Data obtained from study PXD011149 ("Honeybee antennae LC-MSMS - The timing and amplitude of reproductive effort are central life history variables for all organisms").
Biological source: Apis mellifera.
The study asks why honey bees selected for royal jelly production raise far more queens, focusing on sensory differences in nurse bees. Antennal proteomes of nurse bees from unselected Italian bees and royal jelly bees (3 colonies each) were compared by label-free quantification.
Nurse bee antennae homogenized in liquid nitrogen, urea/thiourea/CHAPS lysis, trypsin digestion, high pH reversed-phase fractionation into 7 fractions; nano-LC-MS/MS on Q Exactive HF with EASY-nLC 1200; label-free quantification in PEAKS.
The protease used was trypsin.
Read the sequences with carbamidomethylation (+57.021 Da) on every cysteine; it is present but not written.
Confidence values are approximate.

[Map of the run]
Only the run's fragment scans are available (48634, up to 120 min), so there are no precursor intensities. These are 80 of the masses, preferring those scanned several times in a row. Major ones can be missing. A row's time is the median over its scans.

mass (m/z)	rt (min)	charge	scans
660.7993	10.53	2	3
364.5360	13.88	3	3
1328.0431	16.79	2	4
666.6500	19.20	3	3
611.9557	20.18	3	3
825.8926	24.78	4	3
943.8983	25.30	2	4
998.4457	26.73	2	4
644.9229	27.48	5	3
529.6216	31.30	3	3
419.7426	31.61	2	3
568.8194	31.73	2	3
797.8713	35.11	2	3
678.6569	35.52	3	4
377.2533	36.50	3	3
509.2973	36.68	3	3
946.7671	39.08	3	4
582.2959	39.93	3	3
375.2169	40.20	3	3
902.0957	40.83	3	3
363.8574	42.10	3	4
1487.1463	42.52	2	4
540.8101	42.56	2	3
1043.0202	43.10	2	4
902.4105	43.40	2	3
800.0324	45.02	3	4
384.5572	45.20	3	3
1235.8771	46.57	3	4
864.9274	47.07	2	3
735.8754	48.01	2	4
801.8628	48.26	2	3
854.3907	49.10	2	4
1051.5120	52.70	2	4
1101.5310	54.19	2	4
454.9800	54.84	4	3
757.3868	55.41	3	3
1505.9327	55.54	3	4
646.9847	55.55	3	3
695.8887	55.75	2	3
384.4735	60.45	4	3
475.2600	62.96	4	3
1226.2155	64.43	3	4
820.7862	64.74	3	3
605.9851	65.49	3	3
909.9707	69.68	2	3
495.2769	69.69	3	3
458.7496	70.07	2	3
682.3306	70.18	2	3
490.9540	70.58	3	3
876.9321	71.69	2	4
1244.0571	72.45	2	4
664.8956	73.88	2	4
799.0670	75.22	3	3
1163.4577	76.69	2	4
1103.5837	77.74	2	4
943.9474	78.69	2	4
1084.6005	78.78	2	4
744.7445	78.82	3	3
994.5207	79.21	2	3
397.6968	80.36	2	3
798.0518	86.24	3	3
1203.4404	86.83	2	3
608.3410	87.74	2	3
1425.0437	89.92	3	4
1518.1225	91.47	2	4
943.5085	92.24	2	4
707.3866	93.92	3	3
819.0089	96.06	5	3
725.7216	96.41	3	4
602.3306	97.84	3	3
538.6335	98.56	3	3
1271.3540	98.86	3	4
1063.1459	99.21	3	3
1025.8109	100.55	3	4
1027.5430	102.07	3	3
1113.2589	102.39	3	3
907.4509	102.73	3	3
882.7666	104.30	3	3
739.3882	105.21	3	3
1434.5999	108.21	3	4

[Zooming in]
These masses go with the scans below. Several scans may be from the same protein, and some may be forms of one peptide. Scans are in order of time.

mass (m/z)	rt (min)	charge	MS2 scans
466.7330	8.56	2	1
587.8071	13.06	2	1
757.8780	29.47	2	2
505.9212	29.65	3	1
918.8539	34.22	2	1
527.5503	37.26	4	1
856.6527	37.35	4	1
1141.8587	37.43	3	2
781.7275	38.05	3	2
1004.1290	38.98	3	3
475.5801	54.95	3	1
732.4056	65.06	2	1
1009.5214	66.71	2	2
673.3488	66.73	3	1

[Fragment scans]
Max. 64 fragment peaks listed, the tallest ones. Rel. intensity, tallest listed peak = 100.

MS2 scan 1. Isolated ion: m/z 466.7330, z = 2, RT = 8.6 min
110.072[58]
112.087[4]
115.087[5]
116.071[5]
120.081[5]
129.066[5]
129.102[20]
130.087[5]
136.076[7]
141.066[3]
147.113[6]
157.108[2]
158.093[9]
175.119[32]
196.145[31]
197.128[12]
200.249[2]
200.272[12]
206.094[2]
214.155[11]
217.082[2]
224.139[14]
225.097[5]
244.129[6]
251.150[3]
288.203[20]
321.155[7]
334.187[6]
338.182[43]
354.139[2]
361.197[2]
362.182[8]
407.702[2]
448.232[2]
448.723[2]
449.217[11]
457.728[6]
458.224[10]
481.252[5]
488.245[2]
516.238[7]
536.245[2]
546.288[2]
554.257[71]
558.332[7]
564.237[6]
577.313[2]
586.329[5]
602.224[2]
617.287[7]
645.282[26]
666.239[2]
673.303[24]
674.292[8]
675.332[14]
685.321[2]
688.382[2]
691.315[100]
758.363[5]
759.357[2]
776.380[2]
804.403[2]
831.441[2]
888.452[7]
Likeliest peptide: QLHSEYR
Match confidence: 0.99
Close rivals: none in contention
From: Nuclear protein MDM1 (LOC552243, A0A7M7H4P1)
Ions assigned:
- 110.072: Imm-H
- 112.087: Imm-R-NH3
- 136.076: Imm-Y
- 157.108: y1-H2O
- 158.093: y1-NH3
- 175.119: y1
- 214.155: a2
- 217.082: int(SE)
- 224.139: b2-H2O
- 225.097: int(HS)
- 251.150: int(LH)
- 321.155: y2-NH3
- 338.182: y2
- 354.139: int(HSE)
- 361.197: b3-H2O
- 362.182: b3-NH3
- 448.232: b4-H2O
- 449.217: b4-NH3
- 457.728: precursor-H2O 2+
- 458.224: precursor-NH3 2+
- 536.245: y4-H2O
- 554.257: y4
- 673.303: y5-H2O
- 674.292: y5-NH3
- 691.315: y5
- 804.403: y6
Apparently also in the isolation window: TREEELR (2+), giving y2 288.203, b4 516.238, y4 546.288, b5 645.282, y5 675.332, b6 758.363

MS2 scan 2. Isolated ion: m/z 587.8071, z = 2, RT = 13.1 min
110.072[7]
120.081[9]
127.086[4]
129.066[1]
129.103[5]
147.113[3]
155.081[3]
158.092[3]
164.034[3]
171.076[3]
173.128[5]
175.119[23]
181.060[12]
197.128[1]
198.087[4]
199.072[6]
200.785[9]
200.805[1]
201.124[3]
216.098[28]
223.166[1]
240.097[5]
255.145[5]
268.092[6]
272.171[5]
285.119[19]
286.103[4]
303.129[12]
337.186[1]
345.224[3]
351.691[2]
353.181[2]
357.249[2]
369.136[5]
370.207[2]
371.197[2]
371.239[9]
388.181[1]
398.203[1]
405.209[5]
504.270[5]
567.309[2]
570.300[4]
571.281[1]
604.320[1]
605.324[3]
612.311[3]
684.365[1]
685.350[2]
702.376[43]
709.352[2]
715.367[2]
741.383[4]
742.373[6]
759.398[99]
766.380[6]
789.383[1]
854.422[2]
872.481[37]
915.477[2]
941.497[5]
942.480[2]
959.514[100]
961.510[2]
Likeliest peptide: SQSLGPTVTER
Match confidence: 0.99
Close rivals: none in contention
From: Nuclear protein MDM1 (LOC552243, A0A7M7H4P1)
Ions assigned:
- 127.086: int(GP-CO)
- 155.081: int(GP)
- 158.092: y1-NH3
- 173.128: int(SL-CO)
- 175.119: y1
- 198.087: b2-H2O
- 199.072: b2-NH3
- 201.124: int(SL)
- 216.098: b2
- 285.119: b3-H2O
- 286.103: b3-NH3
- 303.129: b3
- 351.691: y6 2+
- 371.197: y7-H2O 2+
- 388.181: y3-NH3
- 398.203: b4-H2O
- 405.209: y3
- 605.324: y5
- 684.365: y6-H2O
- 685.350: y6-NH3
- 702.376: y6
- 741.383: y7-H2O
- 742.373: y7-NH3
- 759.398: y7
- 854.422: b9-NH3
- 872.481: y8
- 941.497: y9-H2O
- 942.480: y9-NH3
- 959.514: y9

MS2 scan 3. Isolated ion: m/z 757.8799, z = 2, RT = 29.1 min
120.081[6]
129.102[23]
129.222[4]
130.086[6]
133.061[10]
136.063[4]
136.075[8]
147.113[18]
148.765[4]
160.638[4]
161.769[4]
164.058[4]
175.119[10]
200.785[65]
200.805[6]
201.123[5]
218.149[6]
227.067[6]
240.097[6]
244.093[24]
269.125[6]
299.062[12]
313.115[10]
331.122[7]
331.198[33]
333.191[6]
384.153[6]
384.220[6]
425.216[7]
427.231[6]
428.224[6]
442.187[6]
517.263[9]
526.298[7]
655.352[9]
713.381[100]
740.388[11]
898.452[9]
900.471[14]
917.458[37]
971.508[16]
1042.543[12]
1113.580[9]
Likeliest peptide: DQSAAAAAAAAVADPSK
Match confidence: 0.99
Close rivals: none in contention
From: Nuclear protein MDM1 (LOC552243, A0A7M7H4P1)
Ions assigned:
- 129.102: y1-H2O
- 130.086: y1-NH3
- 147.113: y1
- 227.067: b2-NH3
- 244.093: b2
- 313.115: b3-H2O
- 331.122: b3
- 331.198: y3
- 384.153: b4-H2O
- 517.263: y5
- 740.388: y8-H2O
- 900.471: y10
- 971.508: y11
- 1042.543: y12
- 1113.580: y13

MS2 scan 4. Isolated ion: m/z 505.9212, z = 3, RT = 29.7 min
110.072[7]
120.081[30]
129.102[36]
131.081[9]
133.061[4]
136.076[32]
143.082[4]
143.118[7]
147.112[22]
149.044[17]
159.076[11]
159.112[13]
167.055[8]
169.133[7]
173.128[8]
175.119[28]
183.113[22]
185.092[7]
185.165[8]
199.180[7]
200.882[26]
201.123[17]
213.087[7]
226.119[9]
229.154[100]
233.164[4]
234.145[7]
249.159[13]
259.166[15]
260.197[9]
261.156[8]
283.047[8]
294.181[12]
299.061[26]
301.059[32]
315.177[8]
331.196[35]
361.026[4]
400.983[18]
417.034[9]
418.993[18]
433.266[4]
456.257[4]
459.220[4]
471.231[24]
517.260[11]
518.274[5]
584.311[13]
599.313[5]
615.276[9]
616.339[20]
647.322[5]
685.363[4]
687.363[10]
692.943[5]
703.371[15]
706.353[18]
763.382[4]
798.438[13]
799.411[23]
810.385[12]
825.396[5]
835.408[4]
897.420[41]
Likeliest peptide: DQSAAAAAAAAVADPSK at M+1
Match confidence: 0.90
Close rivals: none in contention
From: Nuclear protein MDM1 (LOC552243, A0A7M7H4P1)
Ions assigned:
- 129.102: y1-H2O
- 147.112: y1
- 234.145: y2
- 331.196: y3
- 517.260: y5
- 584.311: y14-NH3 2+
- 615.276: b7
- 687.363: y7

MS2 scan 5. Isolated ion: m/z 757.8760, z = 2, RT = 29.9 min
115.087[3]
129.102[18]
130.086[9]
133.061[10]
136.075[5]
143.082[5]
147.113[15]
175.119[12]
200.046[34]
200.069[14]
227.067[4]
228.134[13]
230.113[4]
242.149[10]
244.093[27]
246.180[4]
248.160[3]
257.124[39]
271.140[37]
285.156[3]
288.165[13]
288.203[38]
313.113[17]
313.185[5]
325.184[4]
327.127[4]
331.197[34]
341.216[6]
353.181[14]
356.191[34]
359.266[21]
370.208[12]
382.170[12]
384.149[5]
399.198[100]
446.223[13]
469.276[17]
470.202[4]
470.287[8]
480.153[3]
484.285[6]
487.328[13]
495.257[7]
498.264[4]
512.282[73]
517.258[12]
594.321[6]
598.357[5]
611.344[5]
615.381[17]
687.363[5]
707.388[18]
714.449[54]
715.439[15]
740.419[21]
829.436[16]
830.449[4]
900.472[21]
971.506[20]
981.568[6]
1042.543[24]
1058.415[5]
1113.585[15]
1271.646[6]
Same precursor as scan 3. The peaks in common include scan 3's b2, y1, y3, y5, y10, y11, y12 and y13.
Likeliest peptide: DQSAAAAAAAAVADPSK
Match confidence: 0.99
Close rivals: none in contention
From: Nuclear protein MDM1 (LOC552243, A0A7M7H4P1)
Ions assigned:
- 129.102: y1-H2O
- 130.086: y1-NH3
- 147.113: y1
- 227.067: b2-NH3
- 230.113: int(SAA)
- 242.149: int(AAV)
- 244.093: b2
- 285.156: int(AAAA)
- 313.113: b3-H2O
- 313.185: y3-H2O
- 331.197: y3
- 384.149: b4-H2O
- 446.223: y4
- 517.258: y5
- 687.363: y7
- 829.436: y9
- 900.472: y10
- 971.506: y11
- 1042.543: y12
- 1113.585: y13
- 1271.646: y15

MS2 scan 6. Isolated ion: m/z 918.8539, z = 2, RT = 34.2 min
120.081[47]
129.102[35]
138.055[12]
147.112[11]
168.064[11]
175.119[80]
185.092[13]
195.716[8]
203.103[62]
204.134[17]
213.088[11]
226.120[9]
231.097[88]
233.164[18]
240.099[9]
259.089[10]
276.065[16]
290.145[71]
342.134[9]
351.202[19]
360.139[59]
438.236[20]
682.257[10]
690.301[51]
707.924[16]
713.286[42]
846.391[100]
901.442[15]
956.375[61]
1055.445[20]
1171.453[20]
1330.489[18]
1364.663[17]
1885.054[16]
Likeliest peptide: TEEFCDVNECDSFGK
Match confidence: 0.99
Close rivals: none in contention
From: Uncharacterized protein LOC102654029 (102654029, A0A7M7GU29)
Ions assigned:
- 120.081: Imm-F
- 129.102: y1-H2O
- 147.112: y1
- 203.103: a2
- 204.134: y2
- 213.088: b2-H2O
- 231.097: b2
- 276.065: int(CD)
- 351.202: y3
- 360.139: b3
- 438.236: y4
- 713.286: y6
- 956.375: y8
- 1055.445: y9
- 1330.489: y11

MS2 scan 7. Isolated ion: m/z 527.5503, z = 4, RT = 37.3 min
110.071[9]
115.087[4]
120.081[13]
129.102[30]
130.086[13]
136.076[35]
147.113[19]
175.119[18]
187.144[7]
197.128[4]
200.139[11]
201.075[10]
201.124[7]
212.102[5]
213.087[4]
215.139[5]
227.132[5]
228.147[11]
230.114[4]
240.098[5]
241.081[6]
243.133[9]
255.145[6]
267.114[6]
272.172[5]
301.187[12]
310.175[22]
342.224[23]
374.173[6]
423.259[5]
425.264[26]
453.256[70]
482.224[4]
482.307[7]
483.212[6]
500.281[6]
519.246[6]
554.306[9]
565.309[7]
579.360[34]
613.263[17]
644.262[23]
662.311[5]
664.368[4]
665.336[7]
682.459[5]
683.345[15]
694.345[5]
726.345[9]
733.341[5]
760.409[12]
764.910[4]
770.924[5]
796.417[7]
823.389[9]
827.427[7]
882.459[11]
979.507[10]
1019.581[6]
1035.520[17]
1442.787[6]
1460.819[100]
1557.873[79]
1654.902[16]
Likeliest peptide: RAPQPPPTSRPTLEPPLPR
Match confidence: 0.99
Close rivals: none in contention
From: Nuclear protein MDM1 (LOC552243, A0A7M7H4P1)
Ions assigned:
- 175.119: y1
- 187.144: int(TL-CO)
- 197.128: int(TL-H2O)
- 215.139: int(TL)
- 227.132: b4 2+
- 228.147: b2
- 243.133: int(LE)
- 255.145: y2-NH3
- 272.172: y2
- 425.264: a4
- 453.256: b4
- 482.307: y4
- 579.360: y5
- 764.910: b14 2+
- 770.924: y14-NH3 2+
- 1019.581: y9
- 1460.819: y13
- 1557.873: y14

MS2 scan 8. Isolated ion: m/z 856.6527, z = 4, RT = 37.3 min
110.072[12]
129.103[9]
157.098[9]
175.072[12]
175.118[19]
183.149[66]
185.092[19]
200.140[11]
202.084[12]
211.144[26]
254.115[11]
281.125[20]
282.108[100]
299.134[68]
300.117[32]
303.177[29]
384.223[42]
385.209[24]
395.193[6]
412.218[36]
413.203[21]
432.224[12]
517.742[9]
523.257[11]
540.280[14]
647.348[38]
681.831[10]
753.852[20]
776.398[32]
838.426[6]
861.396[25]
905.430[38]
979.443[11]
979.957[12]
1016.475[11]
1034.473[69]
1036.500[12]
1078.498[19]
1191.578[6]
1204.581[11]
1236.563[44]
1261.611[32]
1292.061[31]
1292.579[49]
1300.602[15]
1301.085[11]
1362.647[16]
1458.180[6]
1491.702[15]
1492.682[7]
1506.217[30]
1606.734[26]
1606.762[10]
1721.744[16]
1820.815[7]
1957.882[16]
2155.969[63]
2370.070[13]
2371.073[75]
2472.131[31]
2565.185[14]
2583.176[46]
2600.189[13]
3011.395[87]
Likeliest peptide: DSPLPSNIQTGGTPTHVDDETGGIEEESKEQR
Match confidence: 0.99
Close rivals: none in contention
From: Nuclear protein MDM1 (LOC552243, A0A7M7H4P1)
Ions assigned:
- 110.072: Imm-H
- 157.098: int(SP-CO)
- 175.072: a2
- 175.118: y1
- 183.149: int(PL-CO)
- 185.092: int(SP)
- 202.084: int(SN)
- 211.144: int(PL)
- 281.125: int(PSN-H2O)
- 282.108: b3-H2O
- 299.134: int(PSN)
- 300.117: b3
- 303.177: y2
- 385.209: a4
- 395.193: b4-H2O
- 412.218: int(LPSN)
- 413.203: b4
- 432.224: y3
- 517.742: y8 2+
- 540.280: int(PSNIQ)
- 647.348: y5
- 681.831: y12 2+
- 776.398: y6
- 905.430: y7
- 979.443: y17 2+
- 1016.475: y8-H2O
- 1034.473: y8
- 1036.500: b10-NH3
- 1078.498: y19 2+
- 1204.581: y10
- 1236.563: y23 2+
- 1261.611: y11
- 1292.061: y24-NH3 2+
- 1300.602: y24 2+
- 1362.647: y12
- 1491.702: y13
- 1506.217: y28 2+
- 1606.734: y14
- 1721.744: y15
- 1820.815: y16
- 1957.882: y17
- 2155.969: y19
- 2371.073: y22
- 2472.131: y23
- 2583.176: y24-NH3
- 2600.189: y24
- 3011.395: y28

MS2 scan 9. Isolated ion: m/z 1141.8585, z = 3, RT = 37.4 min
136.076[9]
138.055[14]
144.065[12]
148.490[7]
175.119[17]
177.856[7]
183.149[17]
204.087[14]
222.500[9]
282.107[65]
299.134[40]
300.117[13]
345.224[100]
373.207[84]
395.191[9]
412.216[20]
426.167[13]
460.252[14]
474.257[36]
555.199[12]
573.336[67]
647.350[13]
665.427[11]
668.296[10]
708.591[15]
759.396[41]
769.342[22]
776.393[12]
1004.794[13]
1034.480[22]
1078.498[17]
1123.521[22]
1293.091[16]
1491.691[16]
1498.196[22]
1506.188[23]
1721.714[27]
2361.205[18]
Same neutral mass as scan 8, at another charge and at about the same time. The peaks in common include scan 8's y1, y5, y6, y8, y13, y15, y19 2+ and y28 2+.
Likeliest peptide: DSPLPSNIQTGGTPTHVDDETGGIEEESKEQR
Match confidence: 0.90
Close rivals: none in contention
From: Nuclear protein MDM1 (LOC552243, A0A7M7H4P1)
Ions assigned:
- 175.119: y1
- 282.107: b3-H2O
- 299.134: int(PSN)
- 300.117: b3
- 395.191: b4-H2O
- 412.216: int(LPSN)
- 647.350: y5
- 776.393: y6
- 1034.480: y8
- 1078.498: y19 2+
- 1491.691: y13
- 1506.188: y28 2+
- 1721.714: y15

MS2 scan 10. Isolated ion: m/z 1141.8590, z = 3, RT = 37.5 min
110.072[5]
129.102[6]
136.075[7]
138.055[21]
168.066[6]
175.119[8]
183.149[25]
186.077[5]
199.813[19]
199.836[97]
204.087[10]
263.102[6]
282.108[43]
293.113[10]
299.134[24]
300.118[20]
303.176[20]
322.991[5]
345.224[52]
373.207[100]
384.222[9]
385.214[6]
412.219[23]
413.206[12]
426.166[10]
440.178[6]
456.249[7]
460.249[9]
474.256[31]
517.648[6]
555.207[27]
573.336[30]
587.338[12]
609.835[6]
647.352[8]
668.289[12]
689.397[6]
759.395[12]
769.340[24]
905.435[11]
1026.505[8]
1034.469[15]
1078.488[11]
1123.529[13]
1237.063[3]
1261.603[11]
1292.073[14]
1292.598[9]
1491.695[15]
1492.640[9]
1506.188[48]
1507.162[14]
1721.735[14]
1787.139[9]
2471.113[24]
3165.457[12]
Same precursor as scan 9 and at about the same time. The peaks in common include scan 9's b3, y1, y5, y8, y13, y15, y19 2+ and y28 2+.
Likeliest peptide: DSPLPSNIQTGGTPTHVDDETGGIEEESKEQR
Match confidence: 0.90
Close rivals: none in contention
From: Nuclear protein MDM1 (LOC552243, A0A7M7H4P1)
Ions assigned:
- 110.072: Imm-H
- 175.119: y1
- 282.108: b3-H2O
- 299.134: int(PSN)
- 300.118: b3
- 303.176: y2
- 412.219: int(LPSN)
- 413.206: b4
- 647.352: y5
- 905.435: y7
- 1034.469: y8
- 1078.488: y19 2+
- 1261.603: y11
- 1292.073: y24-NH3 2+
- 1491.695: y13
- 1506.188: y28 2+
- 1721.735: y15

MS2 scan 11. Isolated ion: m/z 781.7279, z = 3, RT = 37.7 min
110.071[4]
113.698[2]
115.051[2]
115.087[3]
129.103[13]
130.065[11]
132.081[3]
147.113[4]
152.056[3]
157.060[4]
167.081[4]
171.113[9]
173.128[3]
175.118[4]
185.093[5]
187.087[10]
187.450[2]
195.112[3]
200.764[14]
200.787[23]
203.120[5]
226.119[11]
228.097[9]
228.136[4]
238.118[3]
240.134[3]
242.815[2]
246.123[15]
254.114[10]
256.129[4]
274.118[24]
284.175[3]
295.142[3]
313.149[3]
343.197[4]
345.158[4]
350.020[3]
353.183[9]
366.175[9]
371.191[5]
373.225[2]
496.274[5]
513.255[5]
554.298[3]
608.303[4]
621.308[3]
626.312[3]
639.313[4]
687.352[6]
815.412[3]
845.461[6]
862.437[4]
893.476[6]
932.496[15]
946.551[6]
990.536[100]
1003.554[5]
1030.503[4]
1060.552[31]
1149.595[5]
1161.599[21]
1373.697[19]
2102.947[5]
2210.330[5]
Likeliest peptide: SWAPSSVPSAPQSAPPELAAQHK
Match confidence: 0.90
Close rivals: none in contention
From: Nuclear protein MDM1 (LOC552243, A0A7M7H4P1)
Ions assigned:
- 110.071: Imm-H
- 129.103: y1-H2O
- 147.113: y1
- 238.118: int(APS-H2O)
- 246.123: a2
- 256.129: int(APS)
- 274.118: b2
- 284.175: y2
- 313.149: int(PQS)
- 345.158: b3
- 353.183: int(PSAP)
- 371.191: int(PSSV)
- 554.298: y5
- 687.352: y13 2+
- 893.476: y8
- 990.536: y9
- 1373.697: y13

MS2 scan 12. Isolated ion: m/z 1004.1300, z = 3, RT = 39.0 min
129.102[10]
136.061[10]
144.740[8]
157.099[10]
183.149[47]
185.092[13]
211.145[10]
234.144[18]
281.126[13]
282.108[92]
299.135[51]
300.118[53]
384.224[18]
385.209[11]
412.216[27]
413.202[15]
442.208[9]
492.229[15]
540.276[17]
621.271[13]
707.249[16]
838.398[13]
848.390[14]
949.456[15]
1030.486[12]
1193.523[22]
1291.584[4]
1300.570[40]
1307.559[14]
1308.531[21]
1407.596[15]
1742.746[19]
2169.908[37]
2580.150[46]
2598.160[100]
Compared with scan 10, the neutral mass is about 413.19 Da lighter. Recurring here: that scan's b3 and b4. Shifted by that mass: scan 10's y8 to 621.271 (y5 here), y15 to 1308.531 (y12 here).
Likeliest peptide: DSPLPSNIQTGGTPTHVDDETGGIEEESK
Match confidence: 0.90
Close rivals: none in contention
From: Nuclear protein MDM1 (LOC552243, A0A7M7H4P1)
Ions assigned:
- 129.102: y1-H2O
- 157.099: int(SP-CO)
- 183.149: int(PL-CO)
- 185.092: int(SP)
- 211.145: int(PL)
- 234.144: y2
- 282.108: b3-H2O
- 299.135: int(PSN)
- 300.118: b3
- 385.209: a4
- 412.216: int(LPSN)
- 413.202: b4
- 492.229: y4
- 540.276: int(PSNIQ)
- 621.271: y5
- 848.390: y8
- 949.456: y9
- 1193.523: y11
- 1308.531: y12
- 1407.596: y13
- 1742.746: y16
- 2169.908: y21-NH3
- 2580.150: y25-H2O
- 2598.160: y25

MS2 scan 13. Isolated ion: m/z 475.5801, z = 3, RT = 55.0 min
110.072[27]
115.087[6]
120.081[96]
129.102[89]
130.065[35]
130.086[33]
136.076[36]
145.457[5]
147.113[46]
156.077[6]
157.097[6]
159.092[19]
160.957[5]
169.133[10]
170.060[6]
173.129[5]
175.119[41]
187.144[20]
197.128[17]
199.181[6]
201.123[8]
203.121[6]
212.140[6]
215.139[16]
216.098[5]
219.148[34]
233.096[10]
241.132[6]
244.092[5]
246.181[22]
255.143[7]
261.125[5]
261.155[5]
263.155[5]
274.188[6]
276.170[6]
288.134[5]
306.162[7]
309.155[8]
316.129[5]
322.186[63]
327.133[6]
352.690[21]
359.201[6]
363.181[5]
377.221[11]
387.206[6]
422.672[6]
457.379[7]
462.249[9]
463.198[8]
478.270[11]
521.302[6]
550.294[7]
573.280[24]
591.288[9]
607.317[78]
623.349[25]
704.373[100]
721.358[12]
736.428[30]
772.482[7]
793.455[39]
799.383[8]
Likeliest peptide: KFWELNETMVK
Match confidence: 0.99
Close rivals: none in contention
From: Retinol dehydrogenase 14 (413168, A0A7M7GQQ1)
Ions assigned:
- 120.081: Imm-F
- 129.102: y1-H2O
- 130.086: y1-NH3
- 147.113: y1
- 159.092: Imm-W
- 216.098: int(NE-CO)
- 233.096: int(TM)
- 244.092: int(NE)
- 246.181: y2
- 276.170: b2
- 288.134: int(WE-CO)
- 316.129: int(WE)
- 352.690: b5 2+
- 377.221: y3
- 462.249: b3
- 463.198: int(FWE)
- 478.270: y4
- 573.280: b4-H2O
- 591.288: b4
- 607.317: y5
- 704.373: b5
- 721.358: y6

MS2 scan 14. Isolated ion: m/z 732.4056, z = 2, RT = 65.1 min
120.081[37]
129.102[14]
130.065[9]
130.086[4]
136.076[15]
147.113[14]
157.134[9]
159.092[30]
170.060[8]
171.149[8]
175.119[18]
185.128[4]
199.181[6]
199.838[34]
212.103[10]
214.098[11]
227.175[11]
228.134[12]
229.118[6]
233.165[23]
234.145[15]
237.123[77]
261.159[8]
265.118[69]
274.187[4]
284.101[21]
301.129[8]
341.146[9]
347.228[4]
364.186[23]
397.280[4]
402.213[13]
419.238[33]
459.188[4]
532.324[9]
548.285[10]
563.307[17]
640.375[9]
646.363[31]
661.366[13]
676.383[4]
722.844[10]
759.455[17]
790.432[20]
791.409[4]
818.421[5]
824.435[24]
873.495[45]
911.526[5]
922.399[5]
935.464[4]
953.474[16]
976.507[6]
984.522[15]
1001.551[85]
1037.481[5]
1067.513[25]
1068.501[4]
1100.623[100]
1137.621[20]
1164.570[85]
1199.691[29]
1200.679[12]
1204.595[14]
Likeliest peptide: TYVVQNINLPFR
Match confidence: 0.99
Close rivals: none in contention
From: UBX domain-containing protein 4 (408433, A0A7M7TER6)
Ions assigned:
- 120.081: Imm-F
- 136.076: Imm-Y
- 175.119: y1
- 228.134: int(VQ)
- 237.123: a2
- 265.118: b2
- 364.186: b3
- 402.213: y3-NH3
- 419.238: y3
- 532.324: y4
- 646.363: y5
- 759.455: y6
- 873.495: y7
- 984.522: y8-NH3
- 1001.551: y8
- 1100.623: y9
- 1199.691: y10
Apparently also in the isolation window: WNPNEYLMIER (2+), giving b2 301.129, y4 548.285, y5 661.366, y6 824.435, y7 953.474, y8 1067.513, y9 1164.570

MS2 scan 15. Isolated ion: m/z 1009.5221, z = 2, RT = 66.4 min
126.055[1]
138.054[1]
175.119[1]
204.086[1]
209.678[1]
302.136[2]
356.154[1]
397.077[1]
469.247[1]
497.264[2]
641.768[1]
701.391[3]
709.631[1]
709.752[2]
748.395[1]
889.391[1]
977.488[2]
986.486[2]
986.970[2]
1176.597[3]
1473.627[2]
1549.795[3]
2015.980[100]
Likeliest peptide: LPSGNPYIAQFEPTNTLR
Match confidence: 0.90
Close rivals: none in contention
From: UBX domain-containing protein 4 (408433, A0A7M7TER6)
Ions assigned:
- 175.119: y1
- 701.391: y6
- 977.488: y8
- 1176.597: y10
- 1549.795: y13

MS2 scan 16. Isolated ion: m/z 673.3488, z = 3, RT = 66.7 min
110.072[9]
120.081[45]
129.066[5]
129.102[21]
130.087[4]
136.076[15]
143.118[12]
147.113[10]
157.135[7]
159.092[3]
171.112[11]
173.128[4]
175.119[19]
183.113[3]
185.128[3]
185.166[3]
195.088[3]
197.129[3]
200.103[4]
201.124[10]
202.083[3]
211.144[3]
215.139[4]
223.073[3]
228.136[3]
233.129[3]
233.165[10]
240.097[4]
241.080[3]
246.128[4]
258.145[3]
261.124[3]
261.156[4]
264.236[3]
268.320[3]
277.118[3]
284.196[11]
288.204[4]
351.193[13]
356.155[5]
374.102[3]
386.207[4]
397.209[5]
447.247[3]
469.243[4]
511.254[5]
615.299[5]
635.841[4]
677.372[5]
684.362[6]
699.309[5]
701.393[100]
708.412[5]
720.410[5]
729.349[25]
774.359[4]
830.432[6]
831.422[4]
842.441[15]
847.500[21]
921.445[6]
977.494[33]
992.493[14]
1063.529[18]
The same neutral mass as scan 15, at another charge and at about the same time. The peaks in common include that scan's y1, y6 and y8.
Likeliest peptide: LPSGNPYIAQFEPTNTLR
Match confidence: 0.99
Close rivals: none in contention
From: UBX domain-containing protein 4 (408433, A0A7M7TER6)
Ions assigned:
- 120.081: Imm-F
- 136.076: Imm-Y
- 157.135: int(IA-CO)
- 175.119: y1
- 185.128: int(IA)
- 197.129: int(TL-H2O)
- 200.103: int(AQ)
- 211.144: b2
- 215.139: int(TL)
- 233.129: int(PY-CO)
- 261.124: int(PY)
- 277.118: int(FE)
- 288.204: y2
- 356.155: int(PSGN)
- 469.243: b5
- 684.362: y6-NH3
- 701.393: y6
- 729.349: b7
- 830.432: y7
- 842.441: b8
- 977.494: y8

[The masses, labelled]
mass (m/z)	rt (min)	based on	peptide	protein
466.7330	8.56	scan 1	QLHSEYR	Nuclear protein MDM1 (A0A7M7H4P1)
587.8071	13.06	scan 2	SQSLGPTVTER	Nuclear protein MDM1 (A0A7M7H4P1)
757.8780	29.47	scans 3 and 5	DQSAAAAAAAAVADPSK	Nuclear protein MDM1 (A0A7M7H4P1)
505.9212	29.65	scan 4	DQSAAAAAAAAVADPSK at M+1	Nuclear protein MDM1 (A0A7M7H4P1)
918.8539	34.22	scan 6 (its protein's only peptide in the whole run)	TEEFCDVNECDSFGK	Uncharacterized protein LOC102654029 (A0A7M7GU29) (rests on one peptide)
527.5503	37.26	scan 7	RAPQPPPTSRPTLEPPLPR	Nuclear protein MDM1 (A0A7M7H4P1)
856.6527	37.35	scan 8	DSPLPSNIQTGGTPTHVDDETGGIEEESKEQR	Nuclear protein MDM1 (A0A7M7H4P1)
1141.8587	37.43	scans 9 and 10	DSPLPSNIQTGGTPTHVDDETGGIEEESKEQR	Nuclear protein MDM1 (A0A7M7H4P1)
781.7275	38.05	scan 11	SWAPSSVPSAPQSAPPELAAQHK	Nuclear protein MDM1 (A0A7M7H4P1)
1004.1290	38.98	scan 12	DSPLPSNIQTGGTPTHVDDETGGIEEESK	Nuclear protein MDM1 (A0A7M7H4P1)
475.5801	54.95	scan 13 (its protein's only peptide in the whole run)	KFWELNETMVK	Retinol dehydrogenase 14 (A0A7M7GQQ1) (rests on one peptide)
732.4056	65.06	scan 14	TYVVQNINLPFR	UBX domain-containing protein 4 (A0A7M7TER6)
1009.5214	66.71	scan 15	LPSGNPYIAQFEPTNTLR	UBX domain-containing protein 4 (A0A7M7TER6)
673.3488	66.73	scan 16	LPSGNPYIAQFEPTNTLR	UBX domain-containing protein 4 (A0A7M7TER6)

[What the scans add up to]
- Scans 1, 2, 3, 4, 5, 7, 8, 9, 10, 11 and 12: 7 peptides of Nuclear protein MDM1 (LOC552243, A0A7M7H4P1). These scans cover residues 44-50, 69-87, 453-463, 659-675, 793-815 and 851-882 of its 1005 residues.
- Scans 14, 15 and 16: 2 peptides of UBX domain-containing protein 4 (408433, A0A7M7TER6). These scans cover residues 327-344 and 348-359 of its 521 residues.